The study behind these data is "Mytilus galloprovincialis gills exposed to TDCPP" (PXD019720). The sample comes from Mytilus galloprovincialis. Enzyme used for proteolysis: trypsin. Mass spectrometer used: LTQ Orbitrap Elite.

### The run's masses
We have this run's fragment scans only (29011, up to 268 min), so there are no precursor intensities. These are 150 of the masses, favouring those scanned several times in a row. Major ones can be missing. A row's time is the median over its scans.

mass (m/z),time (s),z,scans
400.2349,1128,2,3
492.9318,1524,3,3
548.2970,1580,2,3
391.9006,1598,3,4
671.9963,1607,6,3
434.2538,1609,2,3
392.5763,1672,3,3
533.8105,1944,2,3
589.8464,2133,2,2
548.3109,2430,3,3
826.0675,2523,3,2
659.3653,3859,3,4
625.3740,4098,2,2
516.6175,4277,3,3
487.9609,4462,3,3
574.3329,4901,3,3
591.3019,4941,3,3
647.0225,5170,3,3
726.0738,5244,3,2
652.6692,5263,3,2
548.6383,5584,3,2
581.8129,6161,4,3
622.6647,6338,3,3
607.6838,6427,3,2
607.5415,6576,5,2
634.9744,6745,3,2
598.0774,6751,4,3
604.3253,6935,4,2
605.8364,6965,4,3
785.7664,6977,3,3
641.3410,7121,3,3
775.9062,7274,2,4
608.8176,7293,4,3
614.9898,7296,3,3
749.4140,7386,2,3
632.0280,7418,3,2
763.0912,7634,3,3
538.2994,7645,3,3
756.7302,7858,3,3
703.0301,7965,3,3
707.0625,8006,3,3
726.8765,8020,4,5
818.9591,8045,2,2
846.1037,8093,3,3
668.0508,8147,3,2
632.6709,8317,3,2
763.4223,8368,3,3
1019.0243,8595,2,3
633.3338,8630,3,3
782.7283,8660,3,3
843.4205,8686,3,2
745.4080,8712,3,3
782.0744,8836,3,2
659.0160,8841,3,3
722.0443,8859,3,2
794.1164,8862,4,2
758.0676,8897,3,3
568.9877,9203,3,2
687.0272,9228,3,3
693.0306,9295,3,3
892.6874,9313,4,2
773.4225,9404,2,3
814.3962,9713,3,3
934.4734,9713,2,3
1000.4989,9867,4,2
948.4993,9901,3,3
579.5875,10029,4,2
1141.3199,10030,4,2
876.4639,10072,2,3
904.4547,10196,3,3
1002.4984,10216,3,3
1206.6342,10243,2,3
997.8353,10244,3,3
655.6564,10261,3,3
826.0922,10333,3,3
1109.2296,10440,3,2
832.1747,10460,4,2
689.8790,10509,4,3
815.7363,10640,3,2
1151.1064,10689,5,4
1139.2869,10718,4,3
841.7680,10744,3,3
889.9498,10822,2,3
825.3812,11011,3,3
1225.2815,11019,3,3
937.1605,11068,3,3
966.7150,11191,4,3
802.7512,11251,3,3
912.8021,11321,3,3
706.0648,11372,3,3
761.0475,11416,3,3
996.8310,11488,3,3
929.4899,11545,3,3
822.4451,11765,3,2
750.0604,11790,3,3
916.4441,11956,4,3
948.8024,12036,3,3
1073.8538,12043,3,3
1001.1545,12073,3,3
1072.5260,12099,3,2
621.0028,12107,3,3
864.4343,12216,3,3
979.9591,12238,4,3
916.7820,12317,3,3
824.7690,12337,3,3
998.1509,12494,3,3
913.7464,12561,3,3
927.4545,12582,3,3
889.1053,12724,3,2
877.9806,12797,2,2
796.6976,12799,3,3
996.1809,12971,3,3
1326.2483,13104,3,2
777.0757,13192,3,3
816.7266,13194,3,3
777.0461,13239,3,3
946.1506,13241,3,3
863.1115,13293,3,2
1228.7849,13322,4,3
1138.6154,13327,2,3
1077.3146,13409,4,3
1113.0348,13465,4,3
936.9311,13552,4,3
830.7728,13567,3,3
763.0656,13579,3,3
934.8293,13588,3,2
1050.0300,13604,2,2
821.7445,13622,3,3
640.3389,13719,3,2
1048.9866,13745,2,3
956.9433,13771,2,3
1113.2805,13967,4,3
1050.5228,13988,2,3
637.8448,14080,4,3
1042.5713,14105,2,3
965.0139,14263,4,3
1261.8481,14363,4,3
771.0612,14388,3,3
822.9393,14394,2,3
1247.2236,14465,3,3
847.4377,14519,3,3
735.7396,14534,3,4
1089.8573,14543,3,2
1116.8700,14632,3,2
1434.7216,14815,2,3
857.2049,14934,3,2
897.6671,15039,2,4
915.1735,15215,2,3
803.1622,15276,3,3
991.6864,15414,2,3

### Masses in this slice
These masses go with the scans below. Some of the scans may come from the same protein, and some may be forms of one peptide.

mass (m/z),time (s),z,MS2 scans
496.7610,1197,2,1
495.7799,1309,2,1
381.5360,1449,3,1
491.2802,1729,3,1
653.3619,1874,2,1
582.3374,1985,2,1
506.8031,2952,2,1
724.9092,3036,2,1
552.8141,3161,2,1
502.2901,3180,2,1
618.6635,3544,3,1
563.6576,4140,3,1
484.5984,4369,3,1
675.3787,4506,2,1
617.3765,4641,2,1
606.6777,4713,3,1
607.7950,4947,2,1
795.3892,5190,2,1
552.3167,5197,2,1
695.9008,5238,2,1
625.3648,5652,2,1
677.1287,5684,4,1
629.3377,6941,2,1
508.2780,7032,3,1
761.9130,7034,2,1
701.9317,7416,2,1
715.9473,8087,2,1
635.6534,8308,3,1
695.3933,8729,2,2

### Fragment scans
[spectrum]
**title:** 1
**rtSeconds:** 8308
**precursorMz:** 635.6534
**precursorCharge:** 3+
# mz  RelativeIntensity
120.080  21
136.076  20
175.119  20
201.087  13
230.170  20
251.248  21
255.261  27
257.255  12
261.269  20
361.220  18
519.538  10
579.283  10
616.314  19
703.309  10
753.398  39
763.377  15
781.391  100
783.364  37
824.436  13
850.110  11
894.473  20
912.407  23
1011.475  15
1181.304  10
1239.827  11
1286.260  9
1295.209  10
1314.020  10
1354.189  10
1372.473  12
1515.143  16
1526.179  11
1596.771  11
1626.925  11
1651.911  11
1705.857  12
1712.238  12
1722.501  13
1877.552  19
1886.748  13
Peptide matches:
1) (tmt)-TDTSFIVESYGDSVR 0.90
Protein: Uncharacterized protein (MGAL_10B007170, A0A8B6D801)
Marked peaks: imm F at 120.080, imm Y at 136.076, y1 at 175.119, whole tag at 230.170, y3 at 361.220, b4-H2O at 616.314, a5 at 753.398, b5-H2O at 763.377, b5 at 781.391, y7 at 783.364, b6 at 894.473, y8 at 912.407, y9 at 1011.475

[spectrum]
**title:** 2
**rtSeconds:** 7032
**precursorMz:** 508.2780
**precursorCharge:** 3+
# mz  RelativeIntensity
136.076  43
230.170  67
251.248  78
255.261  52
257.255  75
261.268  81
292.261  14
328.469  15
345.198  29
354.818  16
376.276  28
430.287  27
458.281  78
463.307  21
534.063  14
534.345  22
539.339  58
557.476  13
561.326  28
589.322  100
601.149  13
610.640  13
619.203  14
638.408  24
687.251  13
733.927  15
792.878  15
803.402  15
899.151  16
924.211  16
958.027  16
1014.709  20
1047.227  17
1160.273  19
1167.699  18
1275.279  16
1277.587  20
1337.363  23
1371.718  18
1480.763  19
Peptide matches:
1) (tmt)-DLMIGDDASK(tmt) 0.99
Protein: Actin-related protein 2 (MGAL_10B061565, A0A8B6EGI0)
Marked peaks: whole tag at 230.170, b1 at 345.198, y1 at 376.276, a2 at 430.287, b2 at 458.281, y2 at 463.307, y3 at 534.345, a3 at 561.326, b3 at 589.322, y6-H2O at 803.402

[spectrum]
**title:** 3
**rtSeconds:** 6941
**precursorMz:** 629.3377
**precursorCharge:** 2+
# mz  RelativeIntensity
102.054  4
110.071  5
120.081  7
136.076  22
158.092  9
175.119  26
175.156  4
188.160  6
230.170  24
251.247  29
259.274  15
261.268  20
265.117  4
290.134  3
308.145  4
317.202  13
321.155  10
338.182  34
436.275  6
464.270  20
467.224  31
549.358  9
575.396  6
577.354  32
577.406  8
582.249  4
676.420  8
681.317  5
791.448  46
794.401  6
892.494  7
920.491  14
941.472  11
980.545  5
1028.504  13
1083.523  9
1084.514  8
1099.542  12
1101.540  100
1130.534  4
Peptide matches:
1) (tmt)-SFIVDEYR 0.99
Protein: Uncharacterized protein (MGAL_10B011962, A0A8B6DBQ6)
Marked peaks: imm E at 102.054, imm F at 120.081, imm Y at 136.076, y1-NH3 at 158.092, y1 at 175.119, whole tag at 230.170, b1 at 317.202, y2-NH3 at 321.155, y2 at 338.182, a2 at 436.275, b2 at 464.270, y3 at 467.224, a3 at 549.358, b3 at 577.354, y4 at 582.249, b4 at 676.420, y5 at 681.317, b5 at 791.448, y6 at 794.401, a6 at 892.494, b6 at 920.491, y7 at 941.472

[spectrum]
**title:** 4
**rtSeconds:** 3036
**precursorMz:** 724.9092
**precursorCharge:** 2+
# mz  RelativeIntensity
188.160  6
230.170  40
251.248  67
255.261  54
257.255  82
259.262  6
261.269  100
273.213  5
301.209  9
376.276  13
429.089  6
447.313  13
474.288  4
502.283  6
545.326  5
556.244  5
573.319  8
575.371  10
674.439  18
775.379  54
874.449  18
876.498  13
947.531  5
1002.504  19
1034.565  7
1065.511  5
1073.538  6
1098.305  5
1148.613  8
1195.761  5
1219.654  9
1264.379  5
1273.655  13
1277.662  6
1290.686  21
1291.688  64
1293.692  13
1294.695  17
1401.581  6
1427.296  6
Peptide matches:
1) (tmt)-ANSASDVQAK(tmt) 0.99
Protein: Transglutaminase C-terminal domain-containing protein (MGAL_10B033971, A0A8B6FG43)
Marked peaks: whole tag at 230.170, a1 at 273.213, b1 at 301.209, y1 at 376.276, y2 at 447.313, a3 at 474.288, b3 at 502.283, a4 at 545.326, b4 at 573.319, y3 at 575.371, y4 at 674.439, b6 at 775.379, b7 at 874.449, y6 at 876.498, y7 at 947.531, b8 at 1002.504, y8 at 1034.565, b9 at 1073.538, y9 at 1148.613

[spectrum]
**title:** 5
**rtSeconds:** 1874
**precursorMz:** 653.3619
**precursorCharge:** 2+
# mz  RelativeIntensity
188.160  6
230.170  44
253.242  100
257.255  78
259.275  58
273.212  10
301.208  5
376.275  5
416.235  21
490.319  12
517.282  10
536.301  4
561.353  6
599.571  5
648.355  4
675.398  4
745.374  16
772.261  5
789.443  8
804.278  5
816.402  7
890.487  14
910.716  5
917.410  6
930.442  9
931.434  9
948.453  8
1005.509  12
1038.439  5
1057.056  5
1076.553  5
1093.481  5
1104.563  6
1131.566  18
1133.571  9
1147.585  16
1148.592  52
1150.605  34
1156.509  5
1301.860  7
Peptide matches:
1) (tmt)-ADTNNANK(tmt) 0.99
Protein: Uncharacterized protein (MGAL_10B030747, A0A8B6FSI9)
Marked peaks: whole tag at 230.170, a1 at 273.212, b1 at 301.208, y1 at 376.275, b2 at 416.235, y2 at 490.319, b3 at 517.282, y3 at 561.353, y4 at 675.398, b5 at 745.374, y5 at 789.443, b6 at 816.402, y6 at 890.487, b7 at 930.442, y7 at 1005.509

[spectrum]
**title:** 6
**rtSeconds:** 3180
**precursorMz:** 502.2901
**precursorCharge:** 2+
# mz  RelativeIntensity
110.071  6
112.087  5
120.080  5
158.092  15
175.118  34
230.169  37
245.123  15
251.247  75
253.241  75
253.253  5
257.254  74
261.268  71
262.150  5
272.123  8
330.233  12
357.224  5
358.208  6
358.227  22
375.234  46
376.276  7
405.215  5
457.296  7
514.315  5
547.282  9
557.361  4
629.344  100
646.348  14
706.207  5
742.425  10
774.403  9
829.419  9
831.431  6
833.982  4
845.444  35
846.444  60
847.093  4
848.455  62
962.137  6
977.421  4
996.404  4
Peptide matches:
1) (tmt)-QVGDLSR 0.90
Protein: IF rod domain-containing protein (MGAL_10B045472, A0A8B6FYZ0)
Marked peaks: imm R-NH3 at 112.087, y1-NH3 at 158.092, y1 at 175.118, whole tag at 230.169, y2-NH3 at 245.123, y2 at 262.150, int(VGD) at 272.123, a1 at 330.233, y3-H2O at 357.224, y3-NH3 at 358.208, b1 at 358.227, y3 at 375.234, b2 at 457.296, b3 at 514.315, y5 at 547.282, b4 at 629.344, y6 at 646.348, b5 at 742.425

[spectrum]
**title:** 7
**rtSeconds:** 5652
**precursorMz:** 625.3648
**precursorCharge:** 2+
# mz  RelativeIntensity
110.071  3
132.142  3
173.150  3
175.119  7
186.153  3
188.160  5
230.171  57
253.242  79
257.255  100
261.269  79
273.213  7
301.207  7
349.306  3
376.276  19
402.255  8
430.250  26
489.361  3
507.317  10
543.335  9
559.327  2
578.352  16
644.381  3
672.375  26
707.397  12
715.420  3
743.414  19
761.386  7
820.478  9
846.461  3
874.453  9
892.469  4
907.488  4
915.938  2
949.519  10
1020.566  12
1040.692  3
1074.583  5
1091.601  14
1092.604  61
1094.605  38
Peptide matches:
1) (tmt)-AEIEAMK(tmt) 0.99
Protein: IF rod domain-containing protein (MGAL_10B045472, A0A8B6FYZ0)
Marked peaks: whole tag at 230.171, a1 at 273.213, b1 at 301.207, y1 at 376.276, a2 at 402.255, b2 at 430.250, y2 at 507.317, b3 at 543.335, y3 at 578.352, a4 at 644.381, b4 at 672.375, y4 at 707.397, a5 at 715.420, b5 at 743.414, y5 at 820.478, a6 at 846.461, b6 at 874.453, y6 at 949.519

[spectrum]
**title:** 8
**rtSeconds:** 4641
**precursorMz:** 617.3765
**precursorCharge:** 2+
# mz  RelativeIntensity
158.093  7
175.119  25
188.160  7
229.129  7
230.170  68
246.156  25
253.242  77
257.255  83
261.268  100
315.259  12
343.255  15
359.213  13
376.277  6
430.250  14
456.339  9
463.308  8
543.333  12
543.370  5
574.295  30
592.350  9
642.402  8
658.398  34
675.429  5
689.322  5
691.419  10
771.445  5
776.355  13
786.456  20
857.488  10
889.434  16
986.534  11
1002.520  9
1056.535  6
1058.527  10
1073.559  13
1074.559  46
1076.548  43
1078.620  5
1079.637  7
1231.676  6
Peptide matches:
1) (tmt)-EAIVESK(tmt) 0.90
Protein: Protein kinase domain-containing protein (MGAL_10B041998, A0A8B6DPF9)
Marked peaks: whole tag at 230.170, b1 at 359.213, y1 at 376.277, b2 at 430.250, y2 at 463.308, b3 at 543.333, y3 at 592.350, b4 at 642.402, y4 at 691.419, b5 at 771.445

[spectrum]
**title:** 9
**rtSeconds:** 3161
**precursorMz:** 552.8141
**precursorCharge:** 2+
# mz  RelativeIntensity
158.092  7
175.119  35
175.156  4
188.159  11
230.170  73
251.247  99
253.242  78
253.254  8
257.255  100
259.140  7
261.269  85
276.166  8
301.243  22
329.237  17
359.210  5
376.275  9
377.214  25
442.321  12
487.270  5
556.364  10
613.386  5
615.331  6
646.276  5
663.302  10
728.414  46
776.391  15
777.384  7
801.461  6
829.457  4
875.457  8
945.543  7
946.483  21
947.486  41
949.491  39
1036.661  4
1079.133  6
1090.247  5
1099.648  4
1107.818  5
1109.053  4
Peptide matches:
1) (tmt)-VLNGDTTR 0.99
Protein: Actin-related protein 2 (MGAL_10B061565, A0A8B6EGI0)
Marked peaks: y1-NH3 at 158.092, y1 at 175.119, whole tag at 230.170, y2-NH3 at 259.140, y2 at 276.166, a1 at 301.243, b1 at 329.237, y3 at 377.214, b2 at 442.321, b3 at 556.364, b4 at 613.386, y6-NH3 at 646.276, y6 at 663.302, b5 at 728.414, y7 at 776.391, a6 at 801.461, b6 at 829.457

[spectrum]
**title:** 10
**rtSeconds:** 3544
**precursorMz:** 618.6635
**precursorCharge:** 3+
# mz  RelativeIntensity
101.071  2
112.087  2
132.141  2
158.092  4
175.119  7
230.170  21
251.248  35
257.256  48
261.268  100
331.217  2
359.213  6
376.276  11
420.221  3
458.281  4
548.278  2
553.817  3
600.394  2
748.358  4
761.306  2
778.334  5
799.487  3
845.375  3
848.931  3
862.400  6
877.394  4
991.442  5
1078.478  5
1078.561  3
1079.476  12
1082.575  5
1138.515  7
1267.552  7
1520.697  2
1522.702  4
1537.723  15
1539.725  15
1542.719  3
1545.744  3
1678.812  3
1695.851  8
Peptide matches:
1) (tmt)-K(tmt)EFENEAQSTGR 0.90
Protein: Chitinase (MGAL_10B011219, A0A8B6E560)
Marked peaks: imm Q at 101.071, imm R-NH3 at 112.087, y1-NH3 at 158.092, y1 at 175.119, whole tag at 230.170, y4 at 420.221, y5 at 548.278, b5(2+) at 553.817, y7 at 748.358, y8-NH3 at 845.375, y8 at 862.400, y9 at 991.442, y10 at 1138.515, y11 at 1267.552

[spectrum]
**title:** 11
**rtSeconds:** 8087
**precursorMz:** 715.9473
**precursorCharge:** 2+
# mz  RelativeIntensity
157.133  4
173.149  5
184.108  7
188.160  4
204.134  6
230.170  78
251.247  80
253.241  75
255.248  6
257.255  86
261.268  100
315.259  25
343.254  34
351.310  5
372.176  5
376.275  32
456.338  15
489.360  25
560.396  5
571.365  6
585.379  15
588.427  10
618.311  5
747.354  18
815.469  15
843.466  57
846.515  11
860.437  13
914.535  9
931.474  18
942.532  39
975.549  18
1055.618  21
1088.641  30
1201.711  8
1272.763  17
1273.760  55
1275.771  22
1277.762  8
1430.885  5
Peptide matches:
1) (tmt)-ILEEEVIK(tmt) 0.99
Protein: IF rod domain-containing protein (MGAL_10B045472, A0A8B6FYZ0)
Marked peaks: whole tag at 230.170, a1 at 315.259, b1 at 343.254, int(LEE) at 372.176, y1 at 376.275, b2 at 456.338, y2 at 489.360, b3 at 585.379, y3 at 588.427, a5 at 815.469, b5 at 843.466, y5 at 846.515, a6 at 914.535, b6 at 942.532, y6 at 975.549, b7 at 1055.618, y7 at 1088.641, precursor at 1430.885

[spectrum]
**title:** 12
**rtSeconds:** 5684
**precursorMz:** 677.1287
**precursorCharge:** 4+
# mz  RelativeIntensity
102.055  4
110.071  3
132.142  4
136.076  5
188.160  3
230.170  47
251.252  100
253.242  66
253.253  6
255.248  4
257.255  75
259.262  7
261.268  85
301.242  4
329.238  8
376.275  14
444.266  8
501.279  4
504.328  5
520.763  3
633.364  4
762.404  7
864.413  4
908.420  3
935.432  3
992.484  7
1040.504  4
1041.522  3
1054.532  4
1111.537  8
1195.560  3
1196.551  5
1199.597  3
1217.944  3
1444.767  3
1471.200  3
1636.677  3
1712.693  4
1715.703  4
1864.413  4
Peptide matches:
1) (tmt)-VDK(tmt)LEQSEAVRTEEEQK(tmt) 0.90
Protein: Clathrin heavy chain (MGAL_10B026917, A0A8B6GYC9)
Marked peaks: imm E at 102.055, whole tag at 230.170, a1 at 301.242, b1 at 329.238, y1 at 376.275, b2 at 444.266, y2 at 504.328, y4 at 762.404

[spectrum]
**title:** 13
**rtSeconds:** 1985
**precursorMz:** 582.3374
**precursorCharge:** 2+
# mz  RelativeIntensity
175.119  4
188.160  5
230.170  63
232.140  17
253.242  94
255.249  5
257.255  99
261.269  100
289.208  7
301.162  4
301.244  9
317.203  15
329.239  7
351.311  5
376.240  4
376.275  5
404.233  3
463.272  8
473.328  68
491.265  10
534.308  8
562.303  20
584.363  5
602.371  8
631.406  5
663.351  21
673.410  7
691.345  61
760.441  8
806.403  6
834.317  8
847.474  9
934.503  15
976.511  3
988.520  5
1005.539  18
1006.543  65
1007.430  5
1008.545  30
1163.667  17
Peptide matches:
1) (tmt)-SSSAEPK(tmt) 0.99
Protein: IF rod domain-containing protein (MGAL_10B045472, A0A8B6FYZ0)
Marked peaks: whole tag at 230.170, a1 at 289.208, b1 at 317.203, a2 at 376.240, y1 at 376.275, b2 at 404.233, a3 at 463.272, y2 at 473.328, b3 at 491.265, a4 at 534.308, b4 at 562.303, y3-H2O at 584.363, y3 at 602.371, a5 at 663.351, y4 at 673.410, b5 at 691.345, y5 at 760.441, y6 at 847.474, precursor at 1163.667

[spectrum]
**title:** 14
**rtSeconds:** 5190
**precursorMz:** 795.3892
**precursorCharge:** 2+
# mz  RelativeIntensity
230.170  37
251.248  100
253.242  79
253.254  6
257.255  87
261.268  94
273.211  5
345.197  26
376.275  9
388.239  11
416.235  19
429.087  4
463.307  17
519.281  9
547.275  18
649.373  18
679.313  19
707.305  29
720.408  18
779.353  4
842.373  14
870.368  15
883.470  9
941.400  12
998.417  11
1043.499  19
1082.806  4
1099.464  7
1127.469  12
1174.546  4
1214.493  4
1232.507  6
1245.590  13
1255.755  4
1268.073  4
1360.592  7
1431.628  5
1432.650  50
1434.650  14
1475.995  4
Peptide matches:
1) (tmt)-DAMC(cam)YAGESK(tmt) 0.99
Protein: Clathrin heavy chain (MGAL_10B026917, A0A8B6GYC9)
Marked peaks: whole tag at 230.170, b1 at 345.197, y1 at 376.275, a2 at 388.239, b2 at 416.235, y2 at 463.307, a3 at 519.281, b3 at 547.275, y4 at 649.373, a4 at 679.313, b4 at 707.305, y5 at 720.408, a5 at 842.373, b5 at 870.368, y6 at 883.470, b6 at 941.400, b7 at 998.417, y7 at 1043.499, b8 at 1127.469, y8 at 1174.546, b9 at 1214.493, y9 at 1245.590

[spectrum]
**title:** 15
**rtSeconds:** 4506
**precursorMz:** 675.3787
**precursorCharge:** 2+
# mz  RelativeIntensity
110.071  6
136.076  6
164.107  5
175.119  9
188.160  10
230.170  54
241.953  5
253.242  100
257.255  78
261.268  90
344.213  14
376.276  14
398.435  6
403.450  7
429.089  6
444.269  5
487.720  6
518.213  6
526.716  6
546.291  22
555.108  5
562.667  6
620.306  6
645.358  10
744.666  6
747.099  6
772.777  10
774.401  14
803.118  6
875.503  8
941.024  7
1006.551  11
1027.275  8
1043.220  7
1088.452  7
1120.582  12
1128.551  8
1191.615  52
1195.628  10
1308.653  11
Peptide matches:
1) (tmt)-NMAVEEAK(tmt) 0.90
Protein: ADP-ribosylation factor GTPase-activating protein 2/3 (MGAL_10B027354, A0A8B6GV74)
Marked peaks: whole tag at 230.170, b1 at 344.213, y1 at 376.276, b3 at 546.291, b4 at 645.358, b5 at 774.401, y6 at 875.503, y7 at 1006.551

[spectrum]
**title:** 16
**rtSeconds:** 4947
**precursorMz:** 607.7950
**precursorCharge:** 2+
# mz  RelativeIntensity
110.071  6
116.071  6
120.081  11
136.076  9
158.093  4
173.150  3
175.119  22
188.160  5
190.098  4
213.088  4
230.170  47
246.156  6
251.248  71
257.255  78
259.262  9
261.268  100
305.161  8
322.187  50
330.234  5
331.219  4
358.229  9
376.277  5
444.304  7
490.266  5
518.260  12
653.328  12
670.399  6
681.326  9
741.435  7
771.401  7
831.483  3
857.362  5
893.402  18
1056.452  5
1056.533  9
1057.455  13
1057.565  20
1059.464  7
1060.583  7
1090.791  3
Peptide matches:
1) (tmt)-QC(cam)YPDFR 0.65
Protein: Protein kinase domain-containing protein (MGAL_10B041998, A0A8B6DPF9), if the peptide is right
Marked peaks: imm F at 120.081, imm Y at 136.076, y1-NH3 at 158.093, y1 at 175.119, whole tag at 230.170, y2-NH3 at 305.161, y2 at 322.187, a1 at 330.234, b1 at 358.229, a2 at 490.266, b2 at 518.260, a3 at 653.328, b3 at 681.326, y6 at 857.362, b5 at 893.402

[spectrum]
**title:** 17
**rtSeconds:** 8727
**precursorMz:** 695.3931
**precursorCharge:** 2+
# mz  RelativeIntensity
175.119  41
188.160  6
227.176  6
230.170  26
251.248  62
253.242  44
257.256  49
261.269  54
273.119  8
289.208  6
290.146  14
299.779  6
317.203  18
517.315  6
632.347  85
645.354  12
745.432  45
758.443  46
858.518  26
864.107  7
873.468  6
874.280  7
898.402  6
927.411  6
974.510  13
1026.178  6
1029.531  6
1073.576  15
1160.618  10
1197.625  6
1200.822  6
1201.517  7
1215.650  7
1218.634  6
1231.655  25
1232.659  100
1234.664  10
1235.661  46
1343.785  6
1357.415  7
Peptide matches:
1) (tmt)-SVTDILLEDR 0.99
Protein: Protein kinase domain-containing protein (MGAL_10B041998, A0A8B6DPF9)
Marked peaks: y1 at 175.119, int(IL) at 227.176, whole tag at 230.170, y2-NH3 at 273.119, a1 at 289.208, y2 at 290.146, b1 at 317.203, b3 at 517.315, b4 at 632.347, y5 at 645.354, b5 at 745.432, y6 at 758.443, b6 at 858.518, y7 at 873.468, y8 at 974.510, y9 at 1073.576, b9 at 1215.650

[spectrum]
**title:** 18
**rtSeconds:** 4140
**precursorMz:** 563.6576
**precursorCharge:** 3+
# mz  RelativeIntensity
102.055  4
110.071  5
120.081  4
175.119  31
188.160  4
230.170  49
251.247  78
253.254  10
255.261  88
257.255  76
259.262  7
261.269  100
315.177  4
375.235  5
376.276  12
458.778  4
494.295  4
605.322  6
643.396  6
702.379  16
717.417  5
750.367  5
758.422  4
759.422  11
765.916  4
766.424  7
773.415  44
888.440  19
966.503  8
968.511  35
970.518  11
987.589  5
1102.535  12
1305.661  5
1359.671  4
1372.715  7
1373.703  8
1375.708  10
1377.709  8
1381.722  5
Peptide matches:
1) (tmt)-K(tmt)VDDAPTESLR 0.99
Protein: Exonuclease domain-containing protein (MGAL_10B035727, A0A8B6DAI3)
Marked peaks: imm E at 102.055, y1 at 175.119, whole tag at 230.170, y3 at 375.235, b4(2+) at 458.778, b5(2+) at 494.295, y5 at 605.322, y6 at 702.379, y7 at 773.415, y8 at 888.440, b5 at 987.589, y10 at 1102.535

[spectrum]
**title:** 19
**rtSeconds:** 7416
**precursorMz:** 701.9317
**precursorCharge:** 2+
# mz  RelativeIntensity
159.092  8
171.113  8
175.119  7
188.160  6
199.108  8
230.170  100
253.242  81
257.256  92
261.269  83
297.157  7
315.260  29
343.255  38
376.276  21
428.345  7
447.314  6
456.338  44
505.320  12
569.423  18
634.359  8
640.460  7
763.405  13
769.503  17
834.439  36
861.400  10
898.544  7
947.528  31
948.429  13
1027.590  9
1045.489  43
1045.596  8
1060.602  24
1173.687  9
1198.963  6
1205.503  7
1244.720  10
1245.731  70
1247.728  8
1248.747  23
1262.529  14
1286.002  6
Peptide matches:
1) (tmt)-ILLAEEEK(tmt) 0.99
Protein: IF rod domain-containing protein (MGAL_10B045472, A0A8B6FYZ0)
Marked peaks: whole tag at 230.170, a1 at 315.260, b1 at 343.255, y1 at 376.276, a2 at 428.345, b2 at 456.338, y2 at 505.320, b3 at 569.423, y3 at 634.359, b4 at 640.460, y4 at 763.405, b5 at 769.503, y5 at 834.439, b6 at 898.544, y6 at 947.528, b7 at 1027.590, y7 at 1060.602

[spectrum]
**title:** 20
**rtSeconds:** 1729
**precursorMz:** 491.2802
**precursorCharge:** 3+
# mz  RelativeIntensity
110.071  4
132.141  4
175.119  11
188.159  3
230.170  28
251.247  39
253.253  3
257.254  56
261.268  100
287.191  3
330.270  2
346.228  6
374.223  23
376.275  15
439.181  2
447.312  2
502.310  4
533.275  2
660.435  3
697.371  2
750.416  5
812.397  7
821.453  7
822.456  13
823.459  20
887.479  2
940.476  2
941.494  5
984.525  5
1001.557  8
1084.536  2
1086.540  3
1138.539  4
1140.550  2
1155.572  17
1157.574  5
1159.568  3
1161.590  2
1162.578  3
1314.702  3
Peptide matches:
1) (tmt)-GSPPEDK(tmt)QR 0.99
Protein: Chitinase (MGAL_10B011219, A0A8B6E560)
Marked peaks: y1 at 175.119, whole tag at 230.170, b1 at 287.191, a2 at 346.228, b2 at 374.223, y3 at 660.435, b5 at 697.371, b6 at 812.397, y5-NH3 at 887.479, y6-NH3 at 984.525, y6 at 1001.557

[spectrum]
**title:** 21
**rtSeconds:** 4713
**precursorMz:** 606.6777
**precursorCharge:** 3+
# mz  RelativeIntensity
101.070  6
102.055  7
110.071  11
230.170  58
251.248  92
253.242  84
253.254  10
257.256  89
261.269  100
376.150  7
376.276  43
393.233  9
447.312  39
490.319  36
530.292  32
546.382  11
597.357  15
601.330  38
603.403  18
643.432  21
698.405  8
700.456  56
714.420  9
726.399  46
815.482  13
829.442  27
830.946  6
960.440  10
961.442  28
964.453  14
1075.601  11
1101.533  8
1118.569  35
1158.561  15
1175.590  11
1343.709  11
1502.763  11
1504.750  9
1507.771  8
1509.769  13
Peptide matches:
1) (tmt)-VEREPYDGPVAK(tmt) 0.99
Protein: dihydropyrimidinase (MGAL_10B083983, A0A8B6H9E3)
Marked peaks: imm E at 102.055, whole tag at 230.170, int(PYD) at 376.150, y1 at 376.276, y2 at 447.312, y3 at 546.382, b3-NH3 at 597.357, y4 at 643.432, y5 at 700.456, b4-NH3 at 726.399, y6 at 815.482, y8 at 1075.601, b7-NH3 at 1101.533, b7 at 1118.569, b8-NH3 at 1158.561, b8 at 1175.590, y10-NH3 at 1343.709

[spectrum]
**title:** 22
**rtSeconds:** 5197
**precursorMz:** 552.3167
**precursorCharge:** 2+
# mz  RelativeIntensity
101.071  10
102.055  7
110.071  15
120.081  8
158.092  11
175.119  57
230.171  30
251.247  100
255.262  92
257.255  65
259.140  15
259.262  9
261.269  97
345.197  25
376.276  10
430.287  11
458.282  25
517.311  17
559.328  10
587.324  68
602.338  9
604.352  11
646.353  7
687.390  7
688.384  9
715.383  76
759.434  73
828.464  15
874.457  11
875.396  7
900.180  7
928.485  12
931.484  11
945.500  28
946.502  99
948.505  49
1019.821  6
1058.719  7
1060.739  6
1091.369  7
Peptide matches:
1) (tmt)-DIEQLTR 0.95
Protein: Cilia- and flagella-associated protein 58 central coiled coil domain-containing protein (MGAL_10B020598, A0A8B6DMR2)
Marked peaks: imm Q at 101.071, imm E at 102.055, y1-NH3 at 158.092, y1 at 175.119, whole tag at 230.171, y2-NH3 at 259.140, b1 at 345.197, a2 at 430.287, b2 at 458.282, y4 at 517.311, a3 at 559.328, b3 at 587.324, y5 at 646.353, a4 at 687.390, b4 at 715.383, y6 at 759.434, b5 at 828.464

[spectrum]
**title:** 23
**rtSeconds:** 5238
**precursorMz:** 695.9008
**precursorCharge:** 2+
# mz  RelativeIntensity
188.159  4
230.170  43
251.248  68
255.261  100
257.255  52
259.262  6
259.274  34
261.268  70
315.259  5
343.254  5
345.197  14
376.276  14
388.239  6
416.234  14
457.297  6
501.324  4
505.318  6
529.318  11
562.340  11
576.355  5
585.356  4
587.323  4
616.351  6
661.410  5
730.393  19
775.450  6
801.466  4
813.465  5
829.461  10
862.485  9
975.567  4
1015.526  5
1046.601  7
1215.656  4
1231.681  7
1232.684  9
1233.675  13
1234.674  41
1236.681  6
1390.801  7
Peptide matches:
1) (tmt)-DALSNVGEK(tmt) 0.99
Protein: Uncharacterized protein (MGAL_10B044437, A0A8B6HBR4)
Marked peaks: whole tag at 230.170, b1 at 345.197, y1 at 376.276, a2 at 388.239, b2 at 416.234, a3 at 501.324, y2 at 505.318, b3 at 529.318, y3 at 562.340, b4 at 616.351, y4 at 661.410, b5 at 730.393, y5 at 775.450, a6 at 801.466, b6 at 829.461, y6 at 862.485, y7 at 975.567, b8 at 1015.526, y8 at 1046.601, precursor at 1390.801

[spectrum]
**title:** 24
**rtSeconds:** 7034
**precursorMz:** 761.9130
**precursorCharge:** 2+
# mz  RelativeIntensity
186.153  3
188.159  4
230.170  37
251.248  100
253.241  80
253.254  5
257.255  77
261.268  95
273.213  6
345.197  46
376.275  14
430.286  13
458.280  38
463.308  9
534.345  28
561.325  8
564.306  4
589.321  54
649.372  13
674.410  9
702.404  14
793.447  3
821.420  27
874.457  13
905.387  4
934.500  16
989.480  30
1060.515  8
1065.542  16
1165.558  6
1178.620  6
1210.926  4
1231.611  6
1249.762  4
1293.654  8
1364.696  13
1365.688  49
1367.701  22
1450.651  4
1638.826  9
The same neutral mass as scan 2, at another charge and at about the same time. Recurring here: that scan's b1, b2, b3, y1, y2 and y3.
Peptide matches:
1) (tmt)-DLMIGDDASK(tmt) 0.99
Protein: Actin-related protein 2 (MGAL_10B061565, A0A8B6EGI0)
Marked peaks: whole tag at 230.170, b1 at 345.197, y1 at 376.275, a2 at 430.286, b2 at 458.280, y2 at 463.308, y3 at 534.345, a3 at 561.325, b3 at 589.321, y4 at 649.372, a4 at 674.410, b4 at 702.404, y6 at 821.420, b6 at 874.457, y7 at 934.500, b7 at 989.480, b8 at 1060.515, y8 at 1065.542, y9 at 1178.620

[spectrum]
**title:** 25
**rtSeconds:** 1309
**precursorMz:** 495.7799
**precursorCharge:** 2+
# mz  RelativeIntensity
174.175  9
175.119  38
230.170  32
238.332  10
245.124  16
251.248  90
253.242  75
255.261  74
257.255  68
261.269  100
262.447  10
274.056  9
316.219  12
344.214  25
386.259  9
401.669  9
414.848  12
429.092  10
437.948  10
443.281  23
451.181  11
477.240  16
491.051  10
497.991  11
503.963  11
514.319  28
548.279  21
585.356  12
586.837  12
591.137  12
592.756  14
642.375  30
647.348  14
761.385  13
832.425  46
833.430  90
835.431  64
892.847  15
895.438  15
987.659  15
Peptide matches:
1) (tmt)-NVAAGSSR 0.99
Protein: VWFA domain-containing protein (MGAL_10B020581, A0A8B6E074)
Marked peaks: y1 at 175.119, whole tag at 230.170, y2-NH3 at 245.124, a1 at 316.219, b1 at 344.214, b2 at 443.281, y5 at 477.240, b3 at 514.319, y6 at 548.279, b4 at 585.356, b5 at 642.375, y7 at 647.348

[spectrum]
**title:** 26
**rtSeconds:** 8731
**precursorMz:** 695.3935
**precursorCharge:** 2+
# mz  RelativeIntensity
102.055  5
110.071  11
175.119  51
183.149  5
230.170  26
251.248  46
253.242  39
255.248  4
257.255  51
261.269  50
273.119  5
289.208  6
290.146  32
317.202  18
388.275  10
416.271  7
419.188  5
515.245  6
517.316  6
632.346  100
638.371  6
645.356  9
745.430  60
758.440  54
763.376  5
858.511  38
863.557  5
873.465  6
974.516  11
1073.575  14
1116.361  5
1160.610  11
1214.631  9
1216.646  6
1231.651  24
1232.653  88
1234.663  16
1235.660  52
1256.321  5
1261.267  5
The same precursor as scan 17 and at about the same time. Shared peaks include that scan's b6, y1, y2, y5, y6, y7, y8 and y9.
Peptide matches:
1) (tmt)-SVTDILLEDR 0.99
Protein: Protein kinase domain-containing protein (MGAL_10B041998, A0A8B6DPF9)
Marked peaks: imm E at 102.055, y1 at 175.119, whole tag at 230.170, y2-NH3 at 273.119, a1 at 289.208, y2 at 290.146, b1 at 317.202, a2 at 388.275, b2 at 416.271, y3 at 419.188, y4-NH3 at 515.245, b3 at 517.316, b4 at 632.346, y5 at 645.356, b5 at 745.430, y6 at 758.440, b6 at 858.511, y7 at 873.465, y8 at 974.516, y9 at 1073.575

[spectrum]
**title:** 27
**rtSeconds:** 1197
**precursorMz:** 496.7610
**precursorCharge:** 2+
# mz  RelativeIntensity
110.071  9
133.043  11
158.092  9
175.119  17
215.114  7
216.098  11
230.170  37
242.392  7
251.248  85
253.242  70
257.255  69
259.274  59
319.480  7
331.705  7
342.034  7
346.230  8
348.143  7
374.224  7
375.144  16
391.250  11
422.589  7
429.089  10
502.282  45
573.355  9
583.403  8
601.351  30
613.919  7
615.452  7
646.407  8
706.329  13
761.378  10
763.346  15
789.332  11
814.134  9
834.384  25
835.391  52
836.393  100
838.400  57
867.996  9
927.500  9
Peptide matches:
1) (tmt)-GSQVC(cam)GR 0.98
Protein: Ectoine hydroxylase (MGAL_10B050214, A0A8B6EA29)
Marked peaks: imm C(cam) at 133.043, y1-NH3 at 158.092, y1 at 175.119, y2-NH3 at 215.114, whole tag at 230.170, a2 at 346.230, b2 at 374.224, y3-NH3 at 375.144, b3 at 502.282, a4 at 573.355, b4 at 601.351, y6 at 706.329, b5 at 761.378

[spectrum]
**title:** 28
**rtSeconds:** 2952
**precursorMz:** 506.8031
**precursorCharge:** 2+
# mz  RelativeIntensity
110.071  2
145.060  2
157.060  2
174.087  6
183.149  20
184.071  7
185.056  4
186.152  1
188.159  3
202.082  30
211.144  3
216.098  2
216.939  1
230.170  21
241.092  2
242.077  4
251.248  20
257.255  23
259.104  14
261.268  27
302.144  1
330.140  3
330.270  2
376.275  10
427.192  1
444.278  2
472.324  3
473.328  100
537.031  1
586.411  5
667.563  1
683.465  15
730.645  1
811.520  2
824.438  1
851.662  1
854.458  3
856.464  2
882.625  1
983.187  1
Peptide matches:
1) NSGAPIPK(tmt) 0.99
Protein: Calponin-homology (CH) domain-containing protein (MGAL_10B092334A, A0A8B6CFZ5)
Marked peaks: int(SG) at 145.060, a2 at 174.087, int(PI-CO) at 183.149, b2-H2O at 184.071, b2-NH3 at 185.056, b2 at 202.082, int(PI) at 211.144, int(SGA) at 216.098, whole tag at 230.170, b3-H2O at 241.092, b3-NH3 at 242.077, b3 at 259.104, a4 at 302.144, b4 at 330.140, y1 at 376.275, b5 at 427.192, y2 at 473.328, y3 at 586.411, y4 at 683.465, y6 at 811.520

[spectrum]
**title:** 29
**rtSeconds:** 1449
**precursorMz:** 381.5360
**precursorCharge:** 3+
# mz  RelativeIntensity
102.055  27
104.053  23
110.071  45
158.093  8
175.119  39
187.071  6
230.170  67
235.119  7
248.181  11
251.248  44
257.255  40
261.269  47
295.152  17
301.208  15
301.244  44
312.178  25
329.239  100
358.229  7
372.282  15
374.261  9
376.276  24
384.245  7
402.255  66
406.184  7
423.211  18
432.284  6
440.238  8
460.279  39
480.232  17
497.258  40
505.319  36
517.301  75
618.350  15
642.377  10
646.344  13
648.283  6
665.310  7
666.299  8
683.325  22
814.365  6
Peptide matches:
1) (tmt)-VMGEGQHR 0.99
Protein: Signal peptidase complex subunit 3 (MGAL_10B076934, A0A8B6FDM2)
Marked peaks: imm E at 102.055, imm M at 104.053, imm H at 110.071, y1-NH3 at 158.093, y1 at 175.119, int(GE) at 187.071, whole tag at 230.170, y2-NH3 at 295.152, a1 at 301.244, y2 at 312.178, b1 at 329.239, y3-NH3 at 423.211, a2 at 432.284, y3 at 440.238, b2 at 460.279, y4-NH3 at 480.232, y4 at 497.258, b3 at 517.301, a4 at 618.350, b4 at 646.344, y6-H2O at 665.310, y6-NH3 at 666.299, y6 at 683.325, y7 at 814.365

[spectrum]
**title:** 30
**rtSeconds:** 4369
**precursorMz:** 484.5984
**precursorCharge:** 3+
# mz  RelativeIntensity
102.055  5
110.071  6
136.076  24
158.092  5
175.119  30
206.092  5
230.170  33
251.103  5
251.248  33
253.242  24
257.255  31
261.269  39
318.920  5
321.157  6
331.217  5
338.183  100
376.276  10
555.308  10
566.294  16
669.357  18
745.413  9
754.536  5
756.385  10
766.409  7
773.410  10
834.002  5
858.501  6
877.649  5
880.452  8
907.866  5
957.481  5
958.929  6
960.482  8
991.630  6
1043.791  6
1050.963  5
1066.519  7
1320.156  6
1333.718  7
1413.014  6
Peptide matches:
1) (tmt)-RGENSLLDYR 0.99
Protein: Signal peptidase complex subunit 3 (MGAL_10B076934, A0A8B6FDM2)
Marked peaks: imm E at 102.055, imm Y at 136.076, y1-NH3 at 158.092, y1 at 175.119, whole tag at 230.170, y2-NH3 at 321.157, y2 at 338.183, b3-NH3 at 555.308, y4 at 566.294, b4-NH3 at 669.357, a5 at 745.413, b5-NH3 at 756.385, y6 at 766.409, b5 at 773.410, y7 at 880.452, y9 at 1066.519

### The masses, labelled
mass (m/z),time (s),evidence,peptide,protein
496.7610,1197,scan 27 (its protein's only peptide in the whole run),(tmt)-GSQVC(cam)GR,Ectoine hydroxylase (A0A8B6EA29) (rests on one peptide)
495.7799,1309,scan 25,(tmt)-NVAAGSSR,VWFA domain-containing protein (A0A8B6E074)
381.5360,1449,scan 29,(tmt)-VMGEGQHR,Signal peptidase complex subunit 3 (A0A8B6FDM2)
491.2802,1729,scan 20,(tmt)-GSPPEDK(tmt)QR,Chitinase (A0A8B6E560)
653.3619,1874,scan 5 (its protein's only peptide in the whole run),(tmt)-ADTNNANK(tmt),Uncharacterized protein (A0A8B6FSI9) (rests on one peptide)
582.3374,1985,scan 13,(tmt)-SSSAEPK(tmt),IF rod domain-containing protein (A0A8B6FYZ0)
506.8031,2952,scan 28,NSGAPIPK(tmt),Calponin-homology (CH) domain-containing protein (A0A8B6CFZ5)
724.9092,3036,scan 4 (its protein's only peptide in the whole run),(tmt)-ANSASDVQAK(tmt),Transglutaminase C-terminal domain-containing protein (A0A8B6FG43) (rests on one peptide)
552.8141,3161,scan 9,(tmt)-VLNGDTTR,Actin-related protein 2 (A0A8B6EGI0)
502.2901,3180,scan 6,(tmt)-QVGDLSR,IF rod domain-containing protein (A0A8B6FYZ0)
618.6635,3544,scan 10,(tmt)-K(tmt)EFENEAQSTGR,Chitinase (A0A8B6E560)
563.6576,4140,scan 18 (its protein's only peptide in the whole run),(tmt)-K(tmt)VDDAPTESLR,Exonuclease domain-containing protein (A0A8B6DAI3) (rests on one peptide)
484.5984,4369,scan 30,(tmt)-RGENSLLDYR,Signal peptidase complex subunit 3 (A0A8B6FDM2)
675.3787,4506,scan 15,(tmt)-NMAVEEAK(tmt),ADP-ribosylation factor GTPase-activating protein 2/3 (A0A8B6GV74)
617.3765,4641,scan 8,(tmt)-EAIVESK(tmt),Protein kinase domain-containing protein (A0A8B6DPF9)
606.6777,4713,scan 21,(tmt)-VEREPYDGPVAK(tmt),dihydropyrimidinase (A0A8B6H9E3)
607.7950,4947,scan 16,(tmt)-QC(cam)YPDFR (uncertain),"Protein kinase domain-containing protein (A0A8B6DPF9), if the peptide is right"
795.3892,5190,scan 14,(tmt)-DAMC(cam)YAGESK(tmt),Clathrin heavy chain (A0A8B6GYC9)
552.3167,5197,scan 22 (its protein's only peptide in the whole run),(tmt)-DIEQLTR,Cilia- and flagella-associated protein 58 central coiled coil domain-containing protein (A0A8B6DMR2) (rests on one peptide)
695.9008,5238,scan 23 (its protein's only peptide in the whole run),(tmt)-DALSNVGEK(tmt),Uncharacterized protein (A0A8B6HBR4) (rests on one peptide)
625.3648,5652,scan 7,(tmt)-AEIEAMK(tmt),IF rod domain-containing protein (A0A8B6FYZ0)
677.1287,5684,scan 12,(tmt)-VDK(tmt)LEQSEAVRTEEEQK(tmt),Clathrin heavy chain (A0A8B6GYC9)
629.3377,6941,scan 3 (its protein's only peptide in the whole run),(tmt)-SFIVDEYR,Uncharacterized protein (A0A8B6DBQ6) (rests on one peptide)
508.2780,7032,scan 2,(tmt)-DLMIGDDASK(tmt),Actin-related protein 2 (A0A8B6EGI0)
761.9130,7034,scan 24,(tmt)-DLMIGDDASK(tmt),Actin-related protein 2 (A0A8B6EGI0)
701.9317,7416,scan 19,(tmt)-ILLAEEEK(tmt),IF rod domain-containing protein (A0A8B6FYZ0)
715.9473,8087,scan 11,(tmt)-ILEEEVIK(tmt),IF rod domain-containing protein (A0A8B6FYZ0)
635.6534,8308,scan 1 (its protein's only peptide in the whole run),(tmt)-TDTSFIVESYGDSVR,Uncharacterized protein (A0A8B6D801) (rests on one peptide)
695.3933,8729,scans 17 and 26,(tmt)-SVTDILLEDR,Protein kinase domain-containing protein (A0A8B6DPF9)

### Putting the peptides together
- Scans 2, 9 and 24: 2 peptides of Actin-related protein 2 (MGAL_10B061565, A0A8B6EGI0). These scans cover residues 54-63 and 329-336 of its 394 residues.
- Scans 6, 7, 11, 13 and 19: 5 peptides of IF rod domain-containing protein (MGAL_10B045472, A0A8B6FYZ0). These scans cover residues 58-64, 141-148, 239-245 and 447-461 of its 519 residues.
- Scans 8, 17 and 26: 2 peptides of Protein kinase domain-containing protein (MGAL_10B041998, A0A8B6DPF9). These scans cover residues 73-79 and 741-750 of its 1327 residues. Scan 16 may belong here too.
- Scans 10 and 20: 2 peptides of Chitinase (MGAL_10B011219, A0A8B6E560). These scans cover residues 409-417 and 427-438 of its 739 residues.
- Scans 12 and 14: 2 peptides of Clathrin heavy chain (MGAL_10B026917, A0A8B6GYC9). These scans cover residues 1542-1551 and 1616-1632 of its 1681 residues.
- Scans 29 and 30: 2 peptides of Signal peptidase complex subunit 3 (MGAL_10B076934, A0A8B6FDM2). These scans cover residues 112-121 and 160-167 of its 179 residues.